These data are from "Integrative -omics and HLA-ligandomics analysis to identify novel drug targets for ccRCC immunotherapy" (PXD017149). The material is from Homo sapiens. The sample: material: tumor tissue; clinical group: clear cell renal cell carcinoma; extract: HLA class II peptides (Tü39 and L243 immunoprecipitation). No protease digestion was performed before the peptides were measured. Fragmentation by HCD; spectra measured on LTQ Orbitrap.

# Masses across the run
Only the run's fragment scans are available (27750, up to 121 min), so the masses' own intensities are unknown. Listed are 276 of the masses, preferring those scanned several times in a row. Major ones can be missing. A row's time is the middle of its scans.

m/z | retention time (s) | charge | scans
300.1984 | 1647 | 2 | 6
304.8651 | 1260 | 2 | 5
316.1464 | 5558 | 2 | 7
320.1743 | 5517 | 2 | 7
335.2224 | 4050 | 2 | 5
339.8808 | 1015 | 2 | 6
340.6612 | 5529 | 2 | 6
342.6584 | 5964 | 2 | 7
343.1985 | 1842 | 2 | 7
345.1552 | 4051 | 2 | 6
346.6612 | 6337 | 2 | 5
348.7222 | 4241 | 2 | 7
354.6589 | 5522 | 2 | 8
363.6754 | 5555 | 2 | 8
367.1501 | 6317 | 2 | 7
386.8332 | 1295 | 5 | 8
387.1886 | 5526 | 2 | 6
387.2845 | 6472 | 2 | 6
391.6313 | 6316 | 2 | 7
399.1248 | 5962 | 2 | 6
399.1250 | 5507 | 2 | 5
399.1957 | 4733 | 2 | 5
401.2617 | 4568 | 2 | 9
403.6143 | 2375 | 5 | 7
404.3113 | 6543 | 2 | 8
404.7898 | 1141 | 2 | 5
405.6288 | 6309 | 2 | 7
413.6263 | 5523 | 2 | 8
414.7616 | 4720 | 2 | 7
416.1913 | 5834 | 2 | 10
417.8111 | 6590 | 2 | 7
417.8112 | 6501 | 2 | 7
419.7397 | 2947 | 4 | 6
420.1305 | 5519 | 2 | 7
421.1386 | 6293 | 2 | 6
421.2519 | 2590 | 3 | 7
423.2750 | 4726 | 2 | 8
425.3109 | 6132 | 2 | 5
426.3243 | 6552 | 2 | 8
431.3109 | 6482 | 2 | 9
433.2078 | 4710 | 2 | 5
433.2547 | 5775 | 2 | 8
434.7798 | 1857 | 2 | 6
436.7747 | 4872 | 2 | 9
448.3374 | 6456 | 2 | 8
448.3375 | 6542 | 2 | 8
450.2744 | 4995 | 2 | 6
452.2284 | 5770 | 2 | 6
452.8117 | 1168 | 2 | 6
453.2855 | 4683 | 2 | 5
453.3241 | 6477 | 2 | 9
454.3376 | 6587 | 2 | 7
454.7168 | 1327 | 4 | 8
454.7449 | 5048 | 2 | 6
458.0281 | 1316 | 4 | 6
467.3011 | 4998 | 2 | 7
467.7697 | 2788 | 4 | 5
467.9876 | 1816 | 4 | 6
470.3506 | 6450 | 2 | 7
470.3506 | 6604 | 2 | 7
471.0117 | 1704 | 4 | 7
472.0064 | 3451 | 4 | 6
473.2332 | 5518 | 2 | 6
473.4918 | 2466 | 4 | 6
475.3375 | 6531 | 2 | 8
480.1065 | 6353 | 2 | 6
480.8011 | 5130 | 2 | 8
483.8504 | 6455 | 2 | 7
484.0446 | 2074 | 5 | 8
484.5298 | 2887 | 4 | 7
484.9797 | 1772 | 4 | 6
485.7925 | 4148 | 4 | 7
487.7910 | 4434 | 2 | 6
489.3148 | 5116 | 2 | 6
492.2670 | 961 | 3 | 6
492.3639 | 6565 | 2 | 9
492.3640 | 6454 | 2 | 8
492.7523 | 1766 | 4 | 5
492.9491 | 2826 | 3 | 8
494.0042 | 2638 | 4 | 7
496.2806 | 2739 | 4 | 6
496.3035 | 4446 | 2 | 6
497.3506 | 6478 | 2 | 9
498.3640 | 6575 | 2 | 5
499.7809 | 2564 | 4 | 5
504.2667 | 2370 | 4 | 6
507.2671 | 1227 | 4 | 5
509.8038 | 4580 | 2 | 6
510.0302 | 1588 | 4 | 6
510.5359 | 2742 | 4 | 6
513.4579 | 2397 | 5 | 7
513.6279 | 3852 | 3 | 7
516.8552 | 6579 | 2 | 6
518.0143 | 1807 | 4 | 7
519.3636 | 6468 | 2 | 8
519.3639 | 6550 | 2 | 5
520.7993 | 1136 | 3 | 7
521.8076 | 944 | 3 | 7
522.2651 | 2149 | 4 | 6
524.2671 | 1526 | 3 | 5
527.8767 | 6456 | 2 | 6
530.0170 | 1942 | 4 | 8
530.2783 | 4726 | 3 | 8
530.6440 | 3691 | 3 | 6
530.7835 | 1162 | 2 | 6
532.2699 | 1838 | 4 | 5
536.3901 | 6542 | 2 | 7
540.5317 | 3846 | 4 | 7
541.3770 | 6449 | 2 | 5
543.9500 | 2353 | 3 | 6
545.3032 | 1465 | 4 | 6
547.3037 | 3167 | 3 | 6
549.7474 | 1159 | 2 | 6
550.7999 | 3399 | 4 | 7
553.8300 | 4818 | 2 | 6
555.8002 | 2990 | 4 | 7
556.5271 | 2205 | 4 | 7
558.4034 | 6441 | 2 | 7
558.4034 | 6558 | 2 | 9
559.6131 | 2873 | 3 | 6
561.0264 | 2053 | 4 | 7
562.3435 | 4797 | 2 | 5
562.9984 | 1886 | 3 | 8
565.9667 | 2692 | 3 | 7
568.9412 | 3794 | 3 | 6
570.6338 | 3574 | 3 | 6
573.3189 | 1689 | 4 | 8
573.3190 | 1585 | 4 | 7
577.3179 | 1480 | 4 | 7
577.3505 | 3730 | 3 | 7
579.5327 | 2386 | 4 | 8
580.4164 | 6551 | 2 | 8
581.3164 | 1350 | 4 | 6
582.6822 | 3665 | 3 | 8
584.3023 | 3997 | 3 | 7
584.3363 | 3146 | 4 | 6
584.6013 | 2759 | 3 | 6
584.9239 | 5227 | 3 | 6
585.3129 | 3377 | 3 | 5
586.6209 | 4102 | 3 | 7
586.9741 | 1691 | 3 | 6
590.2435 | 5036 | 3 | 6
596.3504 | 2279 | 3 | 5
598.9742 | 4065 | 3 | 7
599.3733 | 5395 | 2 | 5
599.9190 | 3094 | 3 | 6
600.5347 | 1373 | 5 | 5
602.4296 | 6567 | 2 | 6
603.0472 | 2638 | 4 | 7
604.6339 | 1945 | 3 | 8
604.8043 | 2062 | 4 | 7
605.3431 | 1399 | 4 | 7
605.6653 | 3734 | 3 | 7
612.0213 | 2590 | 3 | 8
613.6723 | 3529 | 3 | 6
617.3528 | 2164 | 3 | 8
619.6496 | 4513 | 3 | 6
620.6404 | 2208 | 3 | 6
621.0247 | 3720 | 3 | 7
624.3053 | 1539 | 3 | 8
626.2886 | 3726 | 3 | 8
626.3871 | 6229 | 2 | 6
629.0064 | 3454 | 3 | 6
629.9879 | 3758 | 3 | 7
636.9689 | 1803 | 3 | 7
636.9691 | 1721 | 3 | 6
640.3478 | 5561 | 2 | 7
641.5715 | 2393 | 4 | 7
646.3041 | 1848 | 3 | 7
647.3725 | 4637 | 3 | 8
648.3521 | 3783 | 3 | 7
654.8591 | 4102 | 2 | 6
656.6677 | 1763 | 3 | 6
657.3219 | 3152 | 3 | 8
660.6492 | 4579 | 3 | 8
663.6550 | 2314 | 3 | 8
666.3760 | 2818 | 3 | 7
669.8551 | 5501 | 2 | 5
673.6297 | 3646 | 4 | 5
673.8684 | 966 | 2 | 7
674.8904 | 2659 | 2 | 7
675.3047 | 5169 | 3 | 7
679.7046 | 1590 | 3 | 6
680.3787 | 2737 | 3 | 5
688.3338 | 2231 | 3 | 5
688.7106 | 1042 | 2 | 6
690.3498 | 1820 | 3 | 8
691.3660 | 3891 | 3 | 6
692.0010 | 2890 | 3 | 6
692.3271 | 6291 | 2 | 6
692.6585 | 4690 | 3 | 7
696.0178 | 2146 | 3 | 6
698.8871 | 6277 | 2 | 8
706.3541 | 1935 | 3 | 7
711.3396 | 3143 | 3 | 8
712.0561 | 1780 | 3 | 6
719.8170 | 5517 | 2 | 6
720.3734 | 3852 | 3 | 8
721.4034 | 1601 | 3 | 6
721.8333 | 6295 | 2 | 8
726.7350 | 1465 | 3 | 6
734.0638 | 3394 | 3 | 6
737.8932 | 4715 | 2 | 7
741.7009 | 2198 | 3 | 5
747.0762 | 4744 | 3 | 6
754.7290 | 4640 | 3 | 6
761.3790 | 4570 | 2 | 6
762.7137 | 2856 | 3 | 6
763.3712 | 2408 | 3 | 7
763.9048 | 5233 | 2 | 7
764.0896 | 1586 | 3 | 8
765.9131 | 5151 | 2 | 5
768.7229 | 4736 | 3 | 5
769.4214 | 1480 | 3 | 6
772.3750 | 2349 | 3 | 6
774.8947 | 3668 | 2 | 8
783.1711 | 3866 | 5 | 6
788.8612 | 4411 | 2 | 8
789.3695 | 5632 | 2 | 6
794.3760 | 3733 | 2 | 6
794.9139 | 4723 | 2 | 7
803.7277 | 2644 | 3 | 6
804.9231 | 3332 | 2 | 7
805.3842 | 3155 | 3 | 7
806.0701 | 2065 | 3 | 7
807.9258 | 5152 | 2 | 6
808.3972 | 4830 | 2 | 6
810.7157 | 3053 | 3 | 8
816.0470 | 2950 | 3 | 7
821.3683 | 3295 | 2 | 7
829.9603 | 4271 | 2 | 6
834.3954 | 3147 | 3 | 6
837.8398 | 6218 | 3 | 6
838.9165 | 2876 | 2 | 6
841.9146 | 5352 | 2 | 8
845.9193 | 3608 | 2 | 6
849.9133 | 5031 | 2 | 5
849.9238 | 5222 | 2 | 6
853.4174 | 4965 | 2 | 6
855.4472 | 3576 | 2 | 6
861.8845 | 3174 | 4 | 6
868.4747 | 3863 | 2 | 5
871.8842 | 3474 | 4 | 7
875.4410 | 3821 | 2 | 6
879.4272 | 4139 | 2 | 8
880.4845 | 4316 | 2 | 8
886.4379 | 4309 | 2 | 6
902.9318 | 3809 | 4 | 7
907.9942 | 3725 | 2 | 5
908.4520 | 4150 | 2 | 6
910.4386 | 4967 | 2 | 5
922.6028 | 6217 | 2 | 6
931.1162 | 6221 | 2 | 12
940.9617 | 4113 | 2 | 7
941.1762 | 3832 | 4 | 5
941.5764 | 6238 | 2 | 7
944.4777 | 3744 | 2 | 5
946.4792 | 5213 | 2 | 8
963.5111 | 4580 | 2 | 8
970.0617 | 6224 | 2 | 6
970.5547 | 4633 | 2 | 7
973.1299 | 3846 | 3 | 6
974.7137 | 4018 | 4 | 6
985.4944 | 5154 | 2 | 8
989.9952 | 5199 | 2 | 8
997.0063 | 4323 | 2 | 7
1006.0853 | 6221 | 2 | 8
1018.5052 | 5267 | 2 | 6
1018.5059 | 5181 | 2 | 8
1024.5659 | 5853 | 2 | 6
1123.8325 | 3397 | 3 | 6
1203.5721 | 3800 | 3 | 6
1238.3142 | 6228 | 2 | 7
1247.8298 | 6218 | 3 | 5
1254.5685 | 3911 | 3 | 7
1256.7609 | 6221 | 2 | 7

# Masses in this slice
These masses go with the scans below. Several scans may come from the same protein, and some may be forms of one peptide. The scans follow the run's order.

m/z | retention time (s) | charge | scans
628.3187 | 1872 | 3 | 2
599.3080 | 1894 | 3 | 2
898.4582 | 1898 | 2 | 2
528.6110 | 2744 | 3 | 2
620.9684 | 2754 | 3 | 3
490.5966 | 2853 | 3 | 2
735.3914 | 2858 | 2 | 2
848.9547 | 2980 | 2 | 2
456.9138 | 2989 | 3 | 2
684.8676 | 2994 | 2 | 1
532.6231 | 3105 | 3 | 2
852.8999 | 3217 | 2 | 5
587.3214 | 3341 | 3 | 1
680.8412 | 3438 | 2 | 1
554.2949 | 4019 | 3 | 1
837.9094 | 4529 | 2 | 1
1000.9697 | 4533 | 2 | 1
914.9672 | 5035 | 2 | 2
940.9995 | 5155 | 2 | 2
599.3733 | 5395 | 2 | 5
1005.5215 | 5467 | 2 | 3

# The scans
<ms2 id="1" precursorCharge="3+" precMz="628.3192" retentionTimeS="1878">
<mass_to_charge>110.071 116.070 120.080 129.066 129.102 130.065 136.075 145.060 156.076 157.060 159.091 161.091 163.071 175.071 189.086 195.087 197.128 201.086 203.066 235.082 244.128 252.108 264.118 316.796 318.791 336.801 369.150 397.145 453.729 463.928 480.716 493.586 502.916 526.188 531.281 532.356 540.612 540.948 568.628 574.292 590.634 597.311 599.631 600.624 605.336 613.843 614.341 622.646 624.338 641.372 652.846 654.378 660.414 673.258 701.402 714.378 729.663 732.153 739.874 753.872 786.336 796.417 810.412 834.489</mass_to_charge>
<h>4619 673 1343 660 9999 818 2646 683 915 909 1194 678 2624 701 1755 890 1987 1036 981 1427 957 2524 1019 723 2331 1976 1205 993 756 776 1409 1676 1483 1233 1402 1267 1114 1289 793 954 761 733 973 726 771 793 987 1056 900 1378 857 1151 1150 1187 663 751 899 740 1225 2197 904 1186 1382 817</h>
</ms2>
Peaks accounted for:
- 163.07: y2 +SG
- 264.12: y3 +T
- 203.07: b2 +SD
- 397.15: b4 +GH
- 526.19: b5 +E
- 673.26: b6 +F
- 786.34: b7 +I
- 753.87: b13²⁺
- 810.41: b14²⁺ +L
- 145.06: y2-H2O
- 175.07: a2
- 369.15: a4
- 622.65: parent-NH3³⁺
- 110.07: imm(H)
- 120.08: imm(F)
Proposed peptide: SDGHEFIVKREHALTSG
Match confidence: 99%
Next best: -

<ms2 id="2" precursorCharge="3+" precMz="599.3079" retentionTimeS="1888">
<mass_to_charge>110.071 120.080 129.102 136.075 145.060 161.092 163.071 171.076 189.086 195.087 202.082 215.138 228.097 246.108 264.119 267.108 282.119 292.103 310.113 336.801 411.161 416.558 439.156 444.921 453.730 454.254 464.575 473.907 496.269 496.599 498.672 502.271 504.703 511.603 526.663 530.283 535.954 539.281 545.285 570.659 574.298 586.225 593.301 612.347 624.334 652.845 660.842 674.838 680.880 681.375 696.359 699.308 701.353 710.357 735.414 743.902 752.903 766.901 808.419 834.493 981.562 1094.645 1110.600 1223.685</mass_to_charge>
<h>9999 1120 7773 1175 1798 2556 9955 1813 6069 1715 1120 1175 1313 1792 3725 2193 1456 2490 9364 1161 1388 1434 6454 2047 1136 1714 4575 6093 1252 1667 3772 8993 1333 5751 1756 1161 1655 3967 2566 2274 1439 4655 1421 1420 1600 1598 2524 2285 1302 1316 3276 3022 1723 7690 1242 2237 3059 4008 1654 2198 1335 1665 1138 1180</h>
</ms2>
Relative to scan 1, the neutral mass is about 87.03 Da lighter. Recurring here: scan 1's y2 and y3. Shifted by that mass, divided by the ion's charge: that scan's b4 to 310.11 (b3 here), b5 to 439.16 (b4 here), b6 to 586.23 (b5 here), b7 to 699.31 (b6 here), b13²⁺ to 710.36 (b12²⁺ here).
Peaks accounted for:
- 163.07: y2 +SG
- 264.12: y3 +T
- 743.90: y13²⁺
- 496.27: y13³⁺
- 310.11: b3 +DGH
- 439.16: b4 +E
- 586.23: b5 +F
- 699.31: b6 +I
- 674.84: b11²⁺
- 710.36: b12²⁺ +A
- 766.90: b13²⁺ +L
- 246.11: y3-H2O
- 292.10: b3-H2O
- 701.35: b12-H2O²⁺
- 808.42: b14-H2O²⁺
- 145.06: a2
- 282.12: a3
- 411.16: a4
- 593.30: parent-H2O³⁺
- 161.09: int. TS-CO
- 171.08: int. TS-H2O
- 189.09: int. TS
- 195.09: int. GH
- 215.14: int. LT
- 267.11: int. HE
- 110.07: imm(H)
- 120.08: imm(F)
- 496.60: y13³⁺ isotope
Proposed peptide: DGHEFIVKREHALTSG
Match confidence: 99%
Next best: -

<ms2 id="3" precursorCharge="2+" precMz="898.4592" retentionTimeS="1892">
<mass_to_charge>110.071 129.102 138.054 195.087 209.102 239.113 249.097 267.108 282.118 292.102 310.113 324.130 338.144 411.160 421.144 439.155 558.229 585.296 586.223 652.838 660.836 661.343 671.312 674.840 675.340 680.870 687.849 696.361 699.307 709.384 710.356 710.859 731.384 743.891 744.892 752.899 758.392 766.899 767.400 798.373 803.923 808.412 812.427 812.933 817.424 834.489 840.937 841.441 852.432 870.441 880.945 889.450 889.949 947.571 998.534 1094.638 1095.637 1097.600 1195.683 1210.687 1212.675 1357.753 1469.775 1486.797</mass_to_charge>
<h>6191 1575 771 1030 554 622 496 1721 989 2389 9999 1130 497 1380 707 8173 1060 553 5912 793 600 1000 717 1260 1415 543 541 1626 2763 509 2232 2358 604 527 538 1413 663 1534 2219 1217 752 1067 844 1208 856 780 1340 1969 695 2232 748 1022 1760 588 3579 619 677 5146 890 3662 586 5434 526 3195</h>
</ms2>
The same neutral mass as scan 2, in a different charge state and at about the same time. Recurring here: scan 2's b3, b4, b5, b6, b11²⁺, b12²⁺ and b13²⁺.
Peaks accounted for:
- 585.30: y6
- 870.44: y8 +RE
- 998.53: y9 +K
- 1097.60: y10 +V
- 1210.69: y11 +I
- 1357.75: y12 +F
- 1486.80: y13 +E
- 812.43: y14²⁺ +H
- 840.94: y15²⁺ +G
- 310.11: b3 +DGH
- 439.16: b4 +E
- 586.22: b5 +F
- 699.31: b6 +I
- 798.37: b7 +V
- 674.84: b11²⁺
- 710.36: b12²⁺ +A
- 766.90: b13²⁺ +L
- 817.42: b14²⁺ +T
- 852.43: y8-H2O
- 1469.78: y13-NH3
- 803.92: y14-NH3²⁺
- 292.10: b3-H2O
- 421.14: b4-H2O
- 758.39: b13-NH3²⁺
- 808.41: b14-H2O²⁺
- 282.12: a3
- 411.16: a4
- 558.23: a5
- 671.31: a6
- 889.45: parent-H2O²⁺
- 889.95: parent-NH3²⁺
- 195.09: int. GH
- 209.10: int. HA
- 239.11: int. HE-CO
- 249.10: int. HE-H2O
- 267.11: int. HE
- 324.13: int. GHE
- 338.14: int. EHA
- 110.07: imm(H)
- 675.34: b11²⁺ isotope
- 710.86: b12²⁺ isotope
- 767.40: b13²⁺ isotope
- 812.93: y14²⁺ isotope
- 841.44: y15²⁺ isotope
Proposed peptide: DGHEFIVKREHALTSG
Match confidence: 99%
Next best: -

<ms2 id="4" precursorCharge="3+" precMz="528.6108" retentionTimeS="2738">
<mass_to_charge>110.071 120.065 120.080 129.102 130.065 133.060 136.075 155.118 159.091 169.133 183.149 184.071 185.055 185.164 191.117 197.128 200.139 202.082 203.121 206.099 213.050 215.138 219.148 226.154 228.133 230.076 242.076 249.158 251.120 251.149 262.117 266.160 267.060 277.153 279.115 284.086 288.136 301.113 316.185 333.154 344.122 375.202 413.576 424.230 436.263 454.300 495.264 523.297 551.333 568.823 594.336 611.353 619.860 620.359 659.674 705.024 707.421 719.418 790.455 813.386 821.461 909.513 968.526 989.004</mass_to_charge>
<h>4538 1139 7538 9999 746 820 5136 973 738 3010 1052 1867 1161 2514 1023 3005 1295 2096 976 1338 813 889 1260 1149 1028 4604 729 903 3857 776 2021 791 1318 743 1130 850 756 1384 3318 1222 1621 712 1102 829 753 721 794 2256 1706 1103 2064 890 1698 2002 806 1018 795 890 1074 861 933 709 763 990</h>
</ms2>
Peaks accounted for:
- 120.07: y1 +T
- 316.19: y3 +PV
- 909.51: y9
- 568.82: y11²⁺ +NL
- 230.08: b2 +ND
- 301.11: b3 +A
- 213.05: b2-NH3
- 284.09: b3-NH3
- 202.08: a2
- 333.15: int. AFN
- 375.20: int. FNL
- 424.23: int. SAHK
- 436.26: int. AHKV
- 110.07: imm(H)
- 120.08: imm(F)
Proposed peptide: NDAFNLASAHKVPVT
Match confidence: 90%
Next best: -

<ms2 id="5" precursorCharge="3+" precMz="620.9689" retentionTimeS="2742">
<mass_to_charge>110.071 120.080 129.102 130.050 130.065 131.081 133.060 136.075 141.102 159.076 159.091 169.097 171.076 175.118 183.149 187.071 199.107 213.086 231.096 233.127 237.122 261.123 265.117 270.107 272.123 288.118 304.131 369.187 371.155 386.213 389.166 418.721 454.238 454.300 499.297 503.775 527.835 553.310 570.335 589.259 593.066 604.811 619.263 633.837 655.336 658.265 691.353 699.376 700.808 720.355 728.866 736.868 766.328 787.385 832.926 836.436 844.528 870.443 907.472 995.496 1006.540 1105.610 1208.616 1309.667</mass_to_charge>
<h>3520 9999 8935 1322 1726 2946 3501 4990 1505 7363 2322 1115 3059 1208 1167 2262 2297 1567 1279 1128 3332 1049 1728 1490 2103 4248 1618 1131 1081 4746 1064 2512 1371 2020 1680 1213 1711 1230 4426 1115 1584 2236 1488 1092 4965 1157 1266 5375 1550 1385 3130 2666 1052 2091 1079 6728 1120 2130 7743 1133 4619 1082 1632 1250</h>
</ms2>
Peaks accounted for:
- 175.12: y1 +R
- 386.21: y3 +PN
- 499.30: y4 +L
- 570.34: y5 +A
- 699.38: y6 +E
- 836.44: y7 +H
- 418.72: y7²⁺
- 907.47: y8 +A
- 454.24: y8²⁺
- 1006.54: y9 +V
- 503.78: y9²⁺
- 1105.61: y10 +V
- 553.31: y10²⁺
- 1208.62: y11 +C
- 604.81: y11²⁺
- 1309.67: y12 +T
- 655.34: y12²⁺
- 736.87: y13²⁺ +Y
- 787.39: y14²⁺ +T
- 159.08: b2 +TG
- 288.12: b3 +E
- 389.17: b4 +T
- 369.19: y3-NH3
- 270.11: b3-H2O
- 371.16: b4-H2O
- 131.08: a2
- 187.07: int. GE
- 213.09: int. ET-H2O
- 231.10: int. ET
- 237.12: int. TY-CO
- 265.12: int. TY
- 304.13: int. TCV
- 110.07: imm(H)
- 136.08: imm(Y)
Proposed peptide: TGETYTCVVAHEALPNR
Match confidence: 99%
Next best: -

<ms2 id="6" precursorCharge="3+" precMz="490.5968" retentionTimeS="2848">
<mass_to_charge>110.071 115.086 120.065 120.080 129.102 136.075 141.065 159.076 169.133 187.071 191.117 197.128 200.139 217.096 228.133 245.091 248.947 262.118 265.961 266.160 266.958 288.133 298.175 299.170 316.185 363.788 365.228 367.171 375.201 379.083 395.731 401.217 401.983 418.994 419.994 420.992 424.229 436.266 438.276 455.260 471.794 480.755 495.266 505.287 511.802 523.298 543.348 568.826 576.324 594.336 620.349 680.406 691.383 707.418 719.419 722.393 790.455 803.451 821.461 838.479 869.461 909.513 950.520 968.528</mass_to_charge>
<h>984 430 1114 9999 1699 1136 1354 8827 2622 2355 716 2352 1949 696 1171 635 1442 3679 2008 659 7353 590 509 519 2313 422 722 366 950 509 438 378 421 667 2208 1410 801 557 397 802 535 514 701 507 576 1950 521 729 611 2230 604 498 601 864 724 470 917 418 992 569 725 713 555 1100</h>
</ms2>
Against scan 4, the neutral mass is about 114.04 Da lighter. Shared peaks include that scan's y1, y3, y9 and y11²⁺. Moved by the same mass: scan 4's b3 to 187.07 (b2 here).
Peaks accounted for:
- 120.07: y1 +T
- 316.19: y3 +PV
- 543.35: y5 +KV
- 680.41: y6 +H
- 838.48: y8 +SA
- 909.51: y9 +A
- 455.26: y9²⁺
- 511.80: y10²⁺ +L
- 568.83: y11²⁺ +N
- 187.07: b2 +DA
- 298.18: y3-H2O
- 159.08: a2
- 299.17: int. NLA
- 365.23: int. HKV
- 367.17: int. ASAH
- 375.20: int. FNL
- 424.23: int. SAHK
- 436.27: int. AHKV
- 110.07: imm(H)
- 120.08: imm(F)
Proposed peptide: DAFNLASAHKVPVT
Match confidence: 99%
Next best: -

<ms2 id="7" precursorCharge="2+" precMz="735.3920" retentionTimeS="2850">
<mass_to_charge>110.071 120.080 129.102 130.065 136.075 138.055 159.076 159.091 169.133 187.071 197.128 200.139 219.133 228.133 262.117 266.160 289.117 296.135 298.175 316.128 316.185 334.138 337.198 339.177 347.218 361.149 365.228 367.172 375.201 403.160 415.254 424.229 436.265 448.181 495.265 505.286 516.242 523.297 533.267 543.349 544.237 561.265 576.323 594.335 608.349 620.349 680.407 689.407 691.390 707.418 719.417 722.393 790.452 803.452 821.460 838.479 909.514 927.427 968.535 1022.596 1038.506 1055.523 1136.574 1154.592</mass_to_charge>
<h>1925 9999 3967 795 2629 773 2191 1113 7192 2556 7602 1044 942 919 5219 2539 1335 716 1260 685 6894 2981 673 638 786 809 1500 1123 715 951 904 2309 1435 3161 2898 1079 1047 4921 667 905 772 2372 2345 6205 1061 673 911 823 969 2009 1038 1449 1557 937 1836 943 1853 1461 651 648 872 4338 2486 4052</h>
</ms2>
The same neutral mass as scan 6, at another charge and at about the same time. Shared peaks include that scan's b2, y3, y5, y6, y8 and y9.
Peaks accounted for:
- 219.13: y2 +VT
- 316.19: y3 +P
- 415.25: y4 +V
- 543.35: y5 +K
- 680.41: y6 +H
- 838.48: y8 +SA
- 909.51: y9 +A
- 1022.60: y10 +L
- 187.07: b2 +DA
- 334.14: b3 +F
- 448.18: b4 +N
- 561.27: b5 +L
- 927.43: b9
- 1055.52: b10 +K
- 1154.59: b11 +V
- 298.18: y3-H2O
- 316.13: b3-H2O
- 544.24: b5-NH3
- 1038.51: b10-NH3
- 1136.57: b11-H2O
- 159.08: a2
- 533.27: a5
- 169.13: int. VP-CO
- 197.13: int. VP
- 200.14: int. NL-CO
- 228.13: int. NL
- 262.12: int. FN
- 266.16: int. HK
- 296.14: int. SAH
- 337.20: int. AHK
- 365.23: int. HKV
- 367.17: int. ASAH
- 375.20: int. FNL
- 424.23: int. SAHK
- 436.27: int. AHKV
- 110.07: imm(H)
- 120.08: imm(F)
Proposed peptide: DAFNLASAHKVPVT
Match confidence: 99%
Next best: -

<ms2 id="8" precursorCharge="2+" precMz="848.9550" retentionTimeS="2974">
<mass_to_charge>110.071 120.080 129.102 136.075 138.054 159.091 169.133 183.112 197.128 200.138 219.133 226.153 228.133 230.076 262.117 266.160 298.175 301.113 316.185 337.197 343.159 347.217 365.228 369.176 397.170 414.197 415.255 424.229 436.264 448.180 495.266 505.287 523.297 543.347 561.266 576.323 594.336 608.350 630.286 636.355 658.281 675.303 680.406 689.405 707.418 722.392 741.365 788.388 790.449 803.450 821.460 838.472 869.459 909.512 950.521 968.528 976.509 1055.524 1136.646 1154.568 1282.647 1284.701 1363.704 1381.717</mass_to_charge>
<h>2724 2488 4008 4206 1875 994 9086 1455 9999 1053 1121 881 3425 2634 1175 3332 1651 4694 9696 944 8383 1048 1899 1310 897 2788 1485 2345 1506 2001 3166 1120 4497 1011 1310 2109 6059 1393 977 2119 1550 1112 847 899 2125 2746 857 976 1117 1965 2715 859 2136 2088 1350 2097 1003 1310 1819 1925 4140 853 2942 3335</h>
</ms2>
Compared with scan 4, this peptide measures about 113.08 Da heavier. Recurring here: that scan's y3 and y9. Shifted by that mass: that scan's b2 to 343.16 (b3 here), b3 to 414.20 (b4 here).
Peaks accounted for:
- 219.13: y2 +VT
- 316.19: y3 +P
- 415.26: y4 +V
- 543.35: y5 +K
- 680.41: y6 +H
- 838.47: y8 +SA
- 909.51: y9 +A
- 1136.65: y11 +NL
- 228.13: b2 +IN
- 343.16: b3 +D
- 414.20: b4 +A
- 561.27: b5 +F
- 675.30: b6 +N
- 788.39: b7 +L
- 1282.65: b12
- 1381.72: b13 +V
- 298.18: y3-H2O
- 397.17: b4-NH3
- 658.28: b6-NH3
- 1363.70: b13-H2O
- 200.14: a2
- 301.11: int. NDA
- 337.20: int. AHK
- 365.23: int. HKV
- 424.23: int. SAHK
- 436.26: int. AHKV
- 448.18: int. NDAF
- 110.07: imm(H)
- 120.08: imm(F)
Proposed peptide: INDAFNLASAHKVPVT
Match confidence: 99%
Next best: -

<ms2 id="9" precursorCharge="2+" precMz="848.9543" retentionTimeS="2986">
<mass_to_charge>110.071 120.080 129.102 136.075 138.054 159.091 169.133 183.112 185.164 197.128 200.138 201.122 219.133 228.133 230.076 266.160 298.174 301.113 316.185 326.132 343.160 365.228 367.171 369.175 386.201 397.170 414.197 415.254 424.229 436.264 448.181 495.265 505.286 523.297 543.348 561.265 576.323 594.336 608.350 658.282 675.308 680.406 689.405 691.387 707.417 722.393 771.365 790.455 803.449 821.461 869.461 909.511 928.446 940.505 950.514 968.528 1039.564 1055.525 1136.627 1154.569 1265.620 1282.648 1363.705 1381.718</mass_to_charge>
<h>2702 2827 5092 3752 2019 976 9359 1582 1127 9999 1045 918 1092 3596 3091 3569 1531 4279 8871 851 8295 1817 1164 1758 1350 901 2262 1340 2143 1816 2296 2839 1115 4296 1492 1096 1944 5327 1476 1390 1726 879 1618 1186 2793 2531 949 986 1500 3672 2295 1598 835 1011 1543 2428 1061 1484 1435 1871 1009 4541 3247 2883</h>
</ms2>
Same precursor as scan 8 and at about the same time. Shared peaks include that scan's b12, b13, y2, y3, y4, y5, y6 and y9.
Peaks accounted for:
- 219.13: y2 +VT
- 316.19: y3 +P
- 415.25: y4 +V
- 543.35: y5 +K
- 680.41: y6 +H
- 909.51: y9 +ASA
- 228.13: b2 +IN
- 343.16: b3 +D
- 414.20: b4 +A
- 561.27: b5 +F
- 675.31: b6 +N
- 1282.65: b12
- 1381.72: b13 +V
- 201.12: y2-H2O
- 298.17: y3-H2O
- 326.13: b3-NH3
- 397.17: b4-NH3
- 658.28: b6-NH3
- 771.37: b7-NH3
- 928.45: b9-H2O
- 1265.62: b12-NH3
- 1363.71: b13-H2O
- 200.14: a2
- 386.20: a4
- 169.13: int. VP-CO
- 197.13: int. VP
- 230.08: int. ND
- 266.16: int. HK
- 301.11: int. NDA
- 365.23: int. HKV
- 367.17: int. ASAH
- 424.23: int. SAHK
- 436.26: int. AHKV
- 448.18: int. NDAF
- 110.07: imm(H)
- 120.08: imm(F)
Proposed peptide: INDAFNLASAHKVPVT
Match confidence: 99%
Next best: -

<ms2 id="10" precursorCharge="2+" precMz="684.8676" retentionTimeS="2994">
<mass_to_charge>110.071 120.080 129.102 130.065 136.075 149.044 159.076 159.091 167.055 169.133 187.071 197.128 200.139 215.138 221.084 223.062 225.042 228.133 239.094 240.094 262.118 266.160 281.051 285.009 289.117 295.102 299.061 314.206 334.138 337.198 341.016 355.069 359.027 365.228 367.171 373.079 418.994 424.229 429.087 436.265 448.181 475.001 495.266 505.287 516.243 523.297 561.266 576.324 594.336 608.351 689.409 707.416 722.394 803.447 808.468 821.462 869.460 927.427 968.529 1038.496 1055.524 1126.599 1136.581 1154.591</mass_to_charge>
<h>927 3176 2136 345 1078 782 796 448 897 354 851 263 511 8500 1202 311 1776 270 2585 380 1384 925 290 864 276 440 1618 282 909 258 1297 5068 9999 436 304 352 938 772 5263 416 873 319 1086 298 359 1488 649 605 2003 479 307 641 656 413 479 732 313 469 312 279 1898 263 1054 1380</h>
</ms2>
Against scan 6, the neutral mass is about 101.05 Da lighter. The peaks in common include that scan's b2. Shifted by that mass: that scan's y3 to 215.14 (y2 here), y9 to 808.47 (y8 here).
Peaks accounted for:
- 215.14: y2 +PV
- 314.21: y3 +V
- 808.47: y8
- 187.07: b2 +DA
- 334.14: b3 +F
- 448.18: b4 +N
- 561.27: b5 +L
- 927.43: b9
- 1055.52: b10 +K
- 1154.59: b11 +V
- 197.13: y2-H2O
- 1038.50: b10-NH3
- 1136.58: b11-H2O
- 159.08: a2
- 1126.60: a11
- 337.20: int. AHK
- 365.23: int. HKV
- 367.17: int. ASAH
- 424.23: int. SAHK
- 436.27: int. AHKV
- 110.07: imm(H)
- 120.08: imm(F)
Proposed peptide: DAFNLASAHKVPV
Match confidence: 99%
Next best: -

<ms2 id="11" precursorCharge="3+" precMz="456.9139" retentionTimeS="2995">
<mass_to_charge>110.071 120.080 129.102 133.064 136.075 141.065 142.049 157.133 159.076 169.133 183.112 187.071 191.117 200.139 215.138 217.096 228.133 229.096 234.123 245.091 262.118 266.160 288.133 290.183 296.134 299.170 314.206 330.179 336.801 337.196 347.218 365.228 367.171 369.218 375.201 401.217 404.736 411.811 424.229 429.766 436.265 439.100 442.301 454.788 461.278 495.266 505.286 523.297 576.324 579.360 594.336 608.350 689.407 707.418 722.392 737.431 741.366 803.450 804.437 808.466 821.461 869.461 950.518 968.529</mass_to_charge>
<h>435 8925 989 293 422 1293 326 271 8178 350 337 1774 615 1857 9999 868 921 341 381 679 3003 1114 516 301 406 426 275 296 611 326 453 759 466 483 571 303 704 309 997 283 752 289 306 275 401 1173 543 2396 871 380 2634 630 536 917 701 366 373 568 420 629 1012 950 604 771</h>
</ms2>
Same neutral mass as scan 10, at another charge and at about the same time. The peaks in common include that scan's b2, y2, y3 and y8.
Peaks accounted for:
- 215.14: y2 +PV
- 314.21: y3 +V
- 442.30: y4 +K
- 579.36: y5 +H
- 290.18: y5²⁺
- 737.43: y7 +SA
- 369.22: y7²⁺
- 808.47: y8 +A
- 404.74: y8²⁺
- 461.28: y9²⁺ +L
- 187.07: b2 +DA
- 159.08: a2
- 200.14: int. NL-CO
- 228.13: int. NL
- 234.12: int. FN-CO
- 262.12: int. FN
- 266.16: int. HK
- 296.13: int. SAH
- 299.17: int. NLA
- 337.20: int. AHK
- 365.23: int. HKV
- 367.17: int. ASAH
- 375.20: int. FNL
- 424.23: int. SAHK
- 436.27: int. AHKV
- 110.07: imm(H)
- 120.08: imm(F)
Proposed peptide: DAFNLASAHKVPV
Match confidence: 99%
Next best: -

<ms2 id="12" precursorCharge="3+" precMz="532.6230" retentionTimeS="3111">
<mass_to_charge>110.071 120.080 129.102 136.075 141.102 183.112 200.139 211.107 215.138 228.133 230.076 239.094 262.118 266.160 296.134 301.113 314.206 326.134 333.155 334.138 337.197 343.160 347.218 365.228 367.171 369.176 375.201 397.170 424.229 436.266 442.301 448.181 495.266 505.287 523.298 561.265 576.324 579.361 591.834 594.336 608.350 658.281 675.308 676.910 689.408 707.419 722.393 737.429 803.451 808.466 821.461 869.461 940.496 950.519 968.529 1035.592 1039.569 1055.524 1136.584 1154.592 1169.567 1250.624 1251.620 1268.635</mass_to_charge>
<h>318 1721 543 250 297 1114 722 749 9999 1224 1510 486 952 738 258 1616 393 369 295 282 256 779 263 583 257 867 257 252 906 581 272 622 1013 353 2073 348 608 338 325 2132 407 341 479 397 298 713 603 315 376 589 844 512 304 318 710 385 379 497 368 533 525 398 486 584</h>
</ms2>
Compared with scan 9, this peptide measures about 101.05 Da lighter. The peaks in common include scan 9's b2, b3, b5 and b6. Shifted by that mass: scan 9's y3 to 215.14 (y2 here), y4 to 314.21 (y3 here), y5 to 442.30 (y4 here), y6 to 579.36 (y5 here), y9 to 808.47 (y8 here).
Peaks accounted for:
- 215.14: y2 +PV
- 314.21: y3 +V
- 442.30: y4 +K
- 579.36: y5 +H
- 737.43: y7 +SA
- 808.47: y8 +A
- 1035.59: y10 +NL
- 591.83: y11²⁺ +F
- 228.13: b2 +IN
- 343.16: b3 +D
- 561.27: b5 +AF
- 675.31: b6 +N
- 211.11: b2-NH3
- 326.13: b3-NH3
- 397.17: b4-NH3
- 658.28: b6-NH3
- 200.14: a2
- 230.08: int. ND
- 262.12: int. FN
- 266.16: int. HK
- 296.13: int. SAH
- 301.11: int. NDA
- 333.16: int. AFN
- 334.14: int. DAF
- 337.20: int. AHK
- 365.23: int. HKV
- 367.17: int. ASAH
- 375.20: int. FNL
- 424.23: int. SAHK
- 436.27: int. AHKV
- 448.18: int. NDAF
- 110.07: imm(H)
- 120.08: imm(F)
Proposed peptide: INDAFNLASAHKVPV
Match confidence: 99%
Next best: -

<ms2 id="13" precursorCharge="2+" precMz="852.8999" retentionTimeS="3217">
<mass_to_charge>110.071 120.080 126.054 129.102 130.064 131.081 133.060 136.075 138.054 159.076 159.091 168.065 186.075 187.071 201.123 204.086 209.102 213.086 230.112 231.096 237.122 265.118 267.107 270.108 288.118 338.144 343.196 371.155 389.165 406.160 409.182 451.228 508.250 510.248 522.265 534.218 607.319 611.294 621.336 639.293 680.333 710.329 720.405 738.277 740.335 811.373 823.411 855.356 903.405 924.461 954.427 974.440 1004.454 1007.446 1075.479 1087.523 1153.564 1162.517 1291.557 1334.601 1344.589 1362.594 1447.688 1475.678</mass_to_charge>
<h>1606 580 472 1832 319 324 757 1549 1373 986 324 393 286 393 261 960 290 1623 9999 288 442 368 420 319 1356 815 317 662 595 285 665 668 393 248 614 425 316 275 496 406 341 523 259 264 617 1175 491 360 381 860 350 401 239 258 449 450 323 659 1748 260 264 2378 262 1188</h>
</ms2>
Against scan 5, the neutral mass is about 156.10 Da lighter. Shared peaks include scan 5's b2, b3 and b4. Shifted by that mass: scan 5's y3 to 230.11 (y2 here), y4 to 343.20 (y3 here), y7 to 680.33 (y6 here), y12 to 1153.56 (y11 here).
Peaks accounted for:
- 133.06: y1 +N
- 230.11: y2 +P
- 343.20: y3 +L
- 680.33: y6 +HEA
- 1153.56: y11
- 159.08: b2 +TG
- 288.12: b3 +E
- 389.17: b4 +T
- 855.36: b8
- 954.43: b9 +V
- 1162.52: b11 +AH
- 1291.56: b12 +E
- 1362.59: b13 +A
- 1475.68: b14 +L
- 213.09: y2-NH3
- 270.11: b3-H2O
- 371.16: b4-H2O
- 534.22: b5-H2O
- 738.28: b7-H2O
- 1007.45: b10-H2O
- 1344.59: b13-H2O
- 131.08: a2
- 1334.60: a13
- 1447.69: a14
- 187.07: int. GE
- 209.10: int. AH
- 231.10: int. ET
- 237.12: int. TY-CO
- 265.12: int. TY
- 267.11: int. HE
- 338.14: int. AHE
- 409.18: int. AHEA
- 451.23: int. HEAL
- 110.07: imm(H)
- 136.08: imm(Y)
Proposed peptide: TGETYTCVVAHEALPN
Match confidence: 99%
Next best: -

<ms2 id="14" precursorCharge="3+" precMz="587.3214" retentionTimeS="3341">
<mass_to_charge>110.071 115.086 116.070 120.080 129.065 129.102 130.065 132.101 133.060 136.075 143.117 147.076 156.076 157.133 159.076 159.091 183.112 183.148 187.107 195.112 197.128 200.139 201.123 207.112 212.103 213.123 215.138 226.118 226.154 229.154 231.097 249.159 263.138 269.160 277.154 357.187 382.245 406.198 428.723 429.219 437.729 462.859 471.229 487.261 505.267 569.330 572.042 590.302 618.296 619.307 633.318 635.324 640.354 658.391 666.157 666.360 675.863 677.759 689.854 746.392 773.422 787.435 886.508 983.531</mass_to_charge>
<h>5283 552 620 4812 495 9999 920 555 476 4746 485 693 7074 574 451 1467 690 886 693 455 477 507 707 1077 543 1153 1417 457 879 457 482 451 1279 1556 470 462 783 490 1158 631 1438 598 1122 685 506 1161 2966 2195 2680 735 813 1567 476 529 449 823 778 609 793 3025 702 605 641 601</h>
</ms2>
Peaks accounted for:
- 156.08: y1 +H
- 269.16: y2 +I
- 382.25: y3 +L
- 658.39: y5 +YL
- 787.44: y6 +E
- 886.51: y7 +V
- 357.19: b3 +RAE
- 471.23: b4 +N
- 618.30: b5 +F
- 746.39: b6 +K
- 437.73: b7²⁺ +Q
- 487.26: b8²⁺ +V
- 633.32: b10²⁺ +EY
- 689.85: b11²⁺ +L
- 428.72: b7-H2O²⁺
- 429.22: b7-NH3²⁺
- 590.30: a5
- 249.16: int. YL-CO
- 277.15: int. YL
- 406.20: int. EYL
- 505.27: int. VEYL
- 110.07: imm(H)
- 120.08: imm(F)
- 136.08: imm(Y)
Proposed peptide: RAENFKQVEYLLIH
Match confidence: 99%
Next best: -

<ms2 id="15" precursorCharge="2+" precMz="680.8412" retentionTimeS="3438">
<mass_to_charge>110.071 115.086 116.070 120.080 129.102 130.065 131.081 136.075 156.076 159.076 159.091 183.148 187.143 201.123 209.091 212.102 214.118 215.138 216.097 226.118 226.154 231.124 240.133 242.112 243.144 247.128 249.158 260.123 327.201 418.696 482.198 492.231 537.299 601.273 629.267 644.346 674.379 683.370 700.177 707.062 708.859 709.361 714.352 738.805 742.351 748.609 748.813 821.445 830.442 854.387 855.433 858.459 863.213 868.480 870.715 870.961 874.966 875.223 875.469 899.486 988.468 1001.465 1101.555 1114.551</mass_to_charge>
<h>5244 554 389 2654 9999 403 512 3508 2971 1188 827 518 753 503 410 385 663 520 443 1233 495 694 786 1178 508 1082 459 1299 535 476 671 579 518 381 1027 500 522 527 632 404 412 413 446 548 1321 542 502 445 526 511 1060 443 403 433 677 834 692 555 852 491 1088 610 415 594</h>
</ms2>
Peaks accounted for:
- 247.13: y2 +LD
- 988.47: y8
- 1101.56: y9 +L
- 159.08: b2 +TG
- 260.12: b3 +T
- 1001.47: b9
- 1114.55: b10 +L
- 242.11: b3-H2O
- 418.70: b8-H2O²⁺
- 492.23: b9-H2O²⁺
- 131.08: a2
- 482.20: int. SQEH
- 110.07: imm(H)
- 120.08: imm(F)
Proposed peptide: TGTLSQEHFLLD
Match confidence: 99%
Next best: -

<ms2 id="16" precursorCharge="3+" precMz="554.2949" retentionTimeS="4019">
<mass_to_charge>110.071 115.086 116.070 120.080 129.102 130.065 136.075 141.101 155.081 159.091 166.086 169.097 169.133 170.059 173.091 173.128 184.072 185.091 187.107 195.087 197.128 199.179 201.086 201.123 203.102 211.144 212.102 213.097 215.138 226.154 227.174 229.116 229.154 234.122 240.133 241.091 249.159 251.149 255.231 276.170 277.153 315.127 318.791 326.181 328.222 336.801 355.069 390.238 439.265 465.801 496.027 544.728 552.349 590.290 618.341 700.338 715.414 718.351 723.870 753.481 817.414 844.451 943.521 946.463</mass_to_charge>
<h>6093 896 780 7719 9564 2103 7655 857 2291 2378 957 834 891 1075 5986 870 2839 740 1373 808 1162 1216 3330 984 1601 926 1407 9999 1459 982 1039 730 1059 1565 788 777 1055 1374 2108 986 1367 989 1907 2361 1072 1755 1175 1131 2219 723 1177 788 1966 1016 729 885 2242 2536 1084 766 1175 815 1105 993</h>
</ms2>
Peaks accounted for:
- 213.10: y2 +HG
- 326.18: y3 +I
- 439.27: y4 +L
- 552.35: y5 +L
- 715.41: y6 +Y
- 844.45: y7 +E
- 943.52: y8 +V
- 201.09: b2 +AE
- 315.13: b3 +N
- 590.29: b5 +FK
- 718.35: b6 +Q
- 817.41: b7 +V
- 946.46: b8 +E
- 195.09: y2-H2O
- 700.34: b6-H2O
- 173.09: a2
- 199.18: int. LL-CO
- 201.12: int. VE-CO
- 227.17: int. LL
- 229.12: int. VE
- 249.16: int. YL-CO
- 251.15: int. IH
- 276.17: int. FK
- 277.15: int. YL
- 390.24: int. YLL
- 110.07: imm(H)
- 120.08: imm(F)
- 136.08: imm(Y)
Proposed peptide: AENFKQVEYLLIHG
Match confidence: 99%
Next best: -

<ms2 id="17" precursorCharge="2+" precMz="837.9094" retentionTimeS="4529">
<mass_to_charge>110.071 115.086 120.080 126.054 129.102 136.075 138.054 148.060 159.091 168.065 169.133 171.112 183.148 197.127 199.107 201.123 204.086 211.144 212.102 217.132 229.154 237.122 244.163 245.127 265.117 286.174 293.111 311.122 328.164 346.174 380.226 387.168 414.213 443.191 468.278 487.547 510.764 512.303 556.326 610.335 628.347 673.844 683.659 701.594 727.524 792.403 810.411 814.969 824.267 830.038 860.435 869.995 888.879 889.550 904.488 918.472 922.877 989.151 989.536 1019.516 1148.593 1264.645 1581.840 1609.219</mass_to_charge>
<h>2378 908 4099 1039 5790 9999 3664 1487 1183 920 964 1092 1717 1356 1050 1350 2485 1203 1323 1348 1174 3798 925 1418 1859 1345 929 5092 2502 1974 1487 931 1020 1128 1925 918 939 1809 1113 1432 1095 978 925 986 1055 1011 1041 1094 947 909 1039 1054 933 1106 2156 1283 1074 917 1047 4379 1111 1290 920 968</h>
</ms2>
Peaks accounted for:
- 148.06: y1 +E
- 311.12: y2 +Y
- 199.11: b2 +TP
- 387.17: b4 +GM
- 628.35: b6 +KI
- 904.49: b8 +YI
- 1019.52: b9 +D
- 293.11: y2-H2O
- 610.34: b6-H2O
- 673.84: b12-H2O²⁺
- 171.11: a2
- 328.16: int. PFT-H2O
- 346.17: int. PFT
- 414.21: int. PGMK
- 120.08: imm(F)
- 136.08: imm(Y)
Proposed peptide: TPGMKIYIDPFTYE
Match confidence: 99%
Next best: -

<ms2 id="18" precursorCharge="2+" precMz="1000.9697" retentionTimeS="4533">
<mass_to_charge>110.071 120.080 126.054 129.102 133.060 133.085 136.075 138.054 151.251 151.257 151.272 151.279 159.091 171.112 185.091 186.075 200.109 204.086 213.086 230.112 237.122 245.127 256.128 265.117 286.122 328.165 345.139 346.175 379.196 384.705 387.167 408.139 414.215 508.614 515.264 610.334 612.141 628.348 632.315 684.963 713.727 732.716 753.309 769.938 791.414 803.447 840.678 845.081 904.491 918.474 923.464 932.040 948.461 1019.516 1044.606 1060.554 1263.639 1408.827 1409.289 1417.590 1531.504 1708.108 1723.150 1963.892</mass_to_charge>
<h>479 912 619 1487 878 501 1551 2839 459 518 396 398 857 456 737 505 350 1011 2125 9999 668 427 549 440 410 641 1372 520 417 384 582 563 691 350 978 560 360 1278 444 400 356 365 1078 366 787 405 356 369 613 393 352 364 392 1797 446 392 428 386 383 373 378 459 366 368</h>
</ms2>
Relative to scan 17, this peptide measures about 326.12 Da heavier. Recurring here: scan 17's b4, b6, b8 and b9.
Peaks accounted for:
- 133.06: y1 +N
- 230.11: y2 +P
- 345.14: y3 +D
- 256.13: b3 +TPG
- 387.17: b4 +M
- 515.26: b5 +K
- 628.35: b6 +I
- 791.41: b7 +Y
- 904.49: b8 +I
- 1019.52: b9 +D
- 1263.64: b11 +PF
- 213.09: y2-NH3
- 610.33: b6-H2O
- 171.11: a2
- 237.12: int. TY-CO
- 245.13: int. PF
- 265.12: int. TY
- 286.12: int. PGM
- 328.17: int. PFT-H2O
- 346.18: int. PFT
- 408.14: int. YED
- 414.22: int. PGMK
- 753.31: int. PFTYED
- 120.08: imm(F)
- 136.08: imm(Y)
Proposed peptide: TPGMKIYIDPFTYEDPN
Match confidence: 99%
Next best: -

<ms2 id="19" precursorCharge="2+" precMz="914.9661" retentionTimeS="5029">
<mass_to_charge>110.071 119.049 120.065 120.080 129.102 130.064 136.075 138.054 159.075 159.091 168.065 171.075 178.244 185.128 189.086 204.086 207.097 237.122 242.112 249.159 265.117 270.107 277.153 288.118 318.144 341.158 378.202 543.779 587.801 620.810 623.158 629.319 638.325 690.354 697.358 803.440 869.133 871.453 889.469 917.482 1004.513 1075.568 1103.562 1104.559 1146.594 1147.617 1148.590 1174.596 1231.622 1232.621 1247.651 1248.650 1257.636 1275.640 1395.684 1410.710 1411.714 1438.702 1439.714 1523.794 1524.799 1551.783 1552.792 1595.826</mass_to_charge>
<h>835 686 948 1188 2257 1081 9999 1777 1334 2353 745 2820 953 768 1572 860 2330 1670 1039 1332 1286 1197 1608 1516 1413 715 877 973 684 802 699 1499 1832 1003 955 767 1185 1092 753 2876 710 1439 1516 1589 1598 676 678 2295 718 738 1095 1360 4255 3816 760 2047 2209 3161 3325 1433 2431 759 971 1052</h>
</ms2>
Peaks accounted for:
- 120.07: y1 +T
- 207.10: y2 +S
- 288.12: b3 +ADT
- 690.35: b6 +VFR
- 803.44: b7 +L
- 917.48: b8 +N
- 1103.56: b9 +W
- 1174.60: b10 +A
- 587.80: b10²⁺
- 1275.64: b11 +T
- 638.33: b11²⁺
- 1438.70: b12 +Y
- 1551.78: b13 +L
- 189.09: y2-H2O
- 1523.79: y13-H2O
- 1524.80: y13-NH3
- 270.11: b3-H2O
- 1257.64: b11-H2O
- 629.32: b11-H2O²⁺
- 159.08: a2
- 1075.57: a9
- 1146.59: a10
- 1247.65: a11
- 1410.71: a12
- 185.13: int. LA
- 237.12: int. TY-CO
- 249.16: int. YL-CO
- 265.12: int. TY
- 277.15: int. YL
- 378.20: int. TYL
- 120.08: imm(F)
- 136.08: imm(Y)
- 159.09: imm(W)
- 1104.56: b9 isotope
- 1248.65: a11 isotope
- 1411.71: a12 isotope
- 1439.71: b12 isotope
- 1552.79: b13 isotope
Proposed peptide: ADTVFRLNWATYLAST
Match confidence: 99%
Next best: -

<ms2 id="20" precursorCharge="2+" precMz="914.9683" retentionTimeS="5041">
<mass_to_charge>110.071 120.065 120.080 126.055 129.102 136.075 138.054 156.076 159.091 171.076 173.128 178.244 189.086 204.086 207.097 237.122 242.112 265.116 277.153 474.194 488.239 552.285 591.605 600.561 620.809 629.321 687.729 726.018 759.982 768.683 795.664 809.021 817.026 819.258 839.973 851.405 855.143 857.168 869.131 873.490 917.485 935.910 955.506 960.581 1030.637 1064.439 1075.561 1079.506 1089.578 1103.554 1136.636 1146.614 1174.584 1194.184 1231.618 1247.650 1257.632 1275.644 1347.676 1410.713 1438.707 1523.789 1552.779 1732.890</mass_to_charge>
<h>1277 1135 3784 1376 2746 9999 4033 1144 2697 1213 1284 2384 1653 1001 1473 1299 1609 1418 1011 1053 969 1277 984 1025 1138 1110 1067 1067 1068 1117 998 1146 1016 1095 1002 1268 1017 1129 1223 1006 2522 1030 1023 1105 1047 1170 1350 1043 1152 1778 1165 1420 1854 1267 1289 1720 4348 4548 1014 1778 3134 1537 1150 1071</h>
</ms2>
Same precursor as scan 19 and at about the same time. The peaks in common include scan 19's b8, b9, b10, b11, b12, y1 and y2.
Peaks accounted for:
- 120.07: y1 +T
- 207.10: y2 +S
- 917.49: b8
- 1103.55: b9 +W
- 552.29: b9²⁺
- 1174.58: b10 +A
- 1275.64: b11 +T
- 1438.71: b12 +Y
- 189.09: y2-H2O
- 1523.79: y13-H2O
- 1257.63: b11-H2O
- 629.32: b11-H2O²⁺
- 1075.56: a9
- 1247.65: a11
- 1410.71: a12
- 237.12: int. TY-CO
- 265.12: int. TY
- 277.15: int. YL
- 120.08: imm(F)
- 136.08: imm(Y)
- 159.09: imm(W)
Proposed peptide: ADTVFRLNWATYLAST
Match confidence: 90%
Next best: -

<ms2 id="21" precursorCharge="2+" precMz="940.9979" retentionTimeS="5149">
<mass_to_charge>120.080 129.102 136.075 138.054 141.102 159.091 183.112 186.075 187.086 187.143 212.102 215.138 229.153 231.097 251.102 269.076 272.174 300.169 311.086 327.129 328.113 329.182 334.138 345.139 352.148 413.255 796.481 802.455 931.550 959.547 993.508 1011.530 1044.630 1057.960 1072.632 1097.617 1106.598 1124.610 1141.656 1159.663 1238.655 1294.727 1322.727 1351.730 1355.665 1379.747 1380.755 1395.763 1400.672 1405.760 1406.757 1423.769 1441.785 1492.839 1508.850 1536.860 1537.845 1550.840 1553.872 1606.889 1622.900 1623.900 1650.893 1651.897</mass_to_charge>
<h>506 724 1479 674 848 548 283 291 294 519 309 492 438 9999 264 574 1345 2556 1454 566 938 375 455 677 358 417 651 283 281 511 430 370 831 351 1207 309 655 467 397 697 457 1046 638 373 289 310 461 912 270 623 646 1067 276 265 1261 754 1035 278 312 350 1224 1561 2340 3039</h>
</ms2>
Peaks accounted for:
- 231.10: y2 +PD
- 345.14: y3 +N
- 1355.67: y11
- 300.17: b2 +LW
- 413.26: b3 +I
- 796.48: b6 +LNR
- 959.55: b7 +Y
- 1072.63: b8 +L
- 1159.66: b9 +S
- 1322.73: b10 +Y
- 1423.77: b11 +T
- 1536.86: b12 +L
- 1650.89: b13 +N
- 327.13: y3-H2O
- 328.11: y3-NH3
- 1141.66: b9-H2O
- 1405.76: b11-H2O
- 1406.76: b11-NH3
- 272.17: a2
- 931.55: a7
- 1044.63: a8
- 1294.73: a10
- 1622.90: a13
- 187.14: int. TL-CO
- 212.10: int. NP
- 215.14: int. TL
- 251.10: int. SY
- 329.18: int. TLN
- 334.14: int. SYT-H2O
- 352.15: int. SYT
- 136.08: imm(Y)
- 159.09: imm(W)
- 1623.90: a13 isotope
- 1651.90: b13 isotope
Proposed peptide: LWILNRYLSYTLNPD
Match confidence: 99%
Next best: -

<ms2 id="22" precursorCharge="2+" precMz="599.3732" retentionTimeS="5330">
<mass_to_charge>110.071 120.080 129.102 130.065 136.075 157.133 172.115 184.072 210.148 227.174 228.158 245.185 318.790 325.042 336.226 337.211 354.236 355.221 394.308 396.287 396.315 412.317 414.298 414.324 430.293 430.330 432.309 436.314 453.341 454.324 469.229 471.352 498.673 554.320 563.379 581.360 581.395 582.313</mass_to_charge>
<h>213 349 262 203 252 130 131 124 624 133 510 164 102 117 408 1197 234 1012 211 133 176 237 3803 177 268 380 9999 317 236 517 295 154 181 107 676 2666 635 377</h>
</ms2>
Peaks accounted for: none made
Proposed peptide: no peptide assigned

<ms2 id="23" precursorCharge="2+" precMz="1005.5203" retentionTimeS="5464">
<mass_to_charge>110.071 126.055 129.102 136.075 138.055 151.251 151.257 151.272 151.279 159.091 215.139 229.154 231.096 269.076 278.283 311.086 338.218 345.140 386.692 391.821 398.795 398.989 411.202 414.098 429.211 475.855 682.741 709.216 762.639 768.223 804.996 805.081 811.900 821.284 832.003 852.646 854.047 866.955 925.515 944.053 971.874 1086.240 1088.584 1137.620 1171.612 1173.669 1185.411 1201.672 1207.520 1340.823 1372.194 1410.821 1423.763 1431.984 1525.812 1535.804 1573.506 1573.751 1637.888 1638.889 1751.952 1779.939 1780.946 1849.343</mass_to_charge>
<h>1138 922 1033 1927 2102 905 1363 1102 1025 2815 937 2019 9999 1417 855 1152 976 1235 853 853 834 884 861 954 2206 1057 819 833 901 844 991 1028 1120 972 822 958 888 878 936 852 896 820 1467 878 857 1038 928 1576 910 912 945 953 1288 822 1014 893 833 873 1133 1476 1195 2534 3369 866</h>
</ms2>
Against scan 21, this peptide measures about 129.04 Da heavier. The peaks in common include that scan's y2 and y3. Shifted by that mass: scan 21's b2 to 429.21 (b3 here), b6 to 925.52 (b7 here), b7 to 1088.58 (b8 here), b8 to 1201.67 (b9 here), b13 to 1779.94 (b14 here).
Peaks accounted for:
- 231.10: y2 +PD
- 345.14: y3 +N
- 429.21: b3 +ELW
- 925.52: b7
- 1088.58: b8 +Y
- 1201.67: b9 +L
- 1779.94: b14
- 411.20: b3-H2O
- 215.14: a2
- 1173.67: a9
- 136.08: imm(Y)
- 159.09: imm(W)
- 1780.95: b14 isotope
Proposed peptide: ELWILNRYLSYTLNPD
Match confidence: 90%
Next best: -

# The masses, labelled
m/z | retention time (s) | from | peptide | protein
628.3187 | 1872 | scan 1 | SDGHEFIVKREHALTSG | ELOC
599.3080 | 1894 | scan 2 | DGHEFIVKREHALTSG | ELOC
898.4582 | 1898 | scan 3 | DGHEFIVKREHALTSG | ELOC
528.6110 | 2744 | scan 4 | NDAFNLASAHKVPVT | ANPEP
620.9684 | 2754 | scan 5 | TGETYTCVVAHEALPNR | IGHM
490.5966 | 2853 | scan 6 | DAFNLASAHKVPVT | ANPEP
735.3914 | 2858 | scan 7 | DAFNLASAHKVPVT | ANPEP
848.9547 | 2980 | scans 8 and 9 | INDAFNLASAHKVPVT | ANPEP
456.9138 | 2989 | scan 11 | DAFNLASAHKVPV | ANPEP
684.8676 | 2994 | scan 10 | DAFNLASAHKVPV | ANPEP
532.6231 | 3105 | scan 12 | INDAFNLASAHKVPV | ANPEP
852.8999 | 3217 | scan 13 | TGETYTCVVAHEALPN | IGHM
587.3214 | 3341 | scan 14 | RAENFKQVEYLLIH | DPP4
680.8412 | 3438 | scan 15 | TGTLSQEHFLLD | ANPEP
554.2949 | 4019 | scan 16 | AENFKQVEYLLIHG | DPP4
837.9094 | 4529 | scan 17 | TPGMKIYIDPFTYE | EPHB2
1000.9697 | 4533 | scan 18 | TPGMKIYIDPFTYEDPN | EPHB2
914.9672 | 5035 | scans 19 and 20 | ADTVFRLNWATYLAST | DPP4
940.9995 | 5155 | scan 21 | LWILNRYLSYTLNPD | ANPEP
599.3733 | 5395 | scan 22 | unassigned | -
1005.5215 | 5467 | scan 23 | ELWILNRYLSYTLNPD | ANPEP

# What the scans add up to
- Scans 1, 2 and 3: 2 peptides of Elongin-C (ELOC, Q15369). These scans cover residues 24-40 of its 112 residues.
- Scans 4, 6, 7, 8, 9, 10, 11, 12, 15, 21 and 23: 8 peptides of Aminopeptidase N (ANPEP, P15144). These scans cover residues 558-569, 662-677 and 837-852 of its 967 residues.
- Scans 5 and 13: 2 peptides of Immunoglobulin heavy constant mu (IGHM, P01871). These scans cover residues 407-423 of its 474 residues.
- Scans 14, 16, 19 and 20: 3 peptides of Dipeptidyl peptidase 4 (DPP4, P27487). These scans cover residues 555-570 and 691-705 of its 766 residues.
- Scans 17 and 18: 2 peptides of Ephrin type-B receptor 2 (EPHB2, P29323). These scans cover residues 590-606 of its 1055 residues.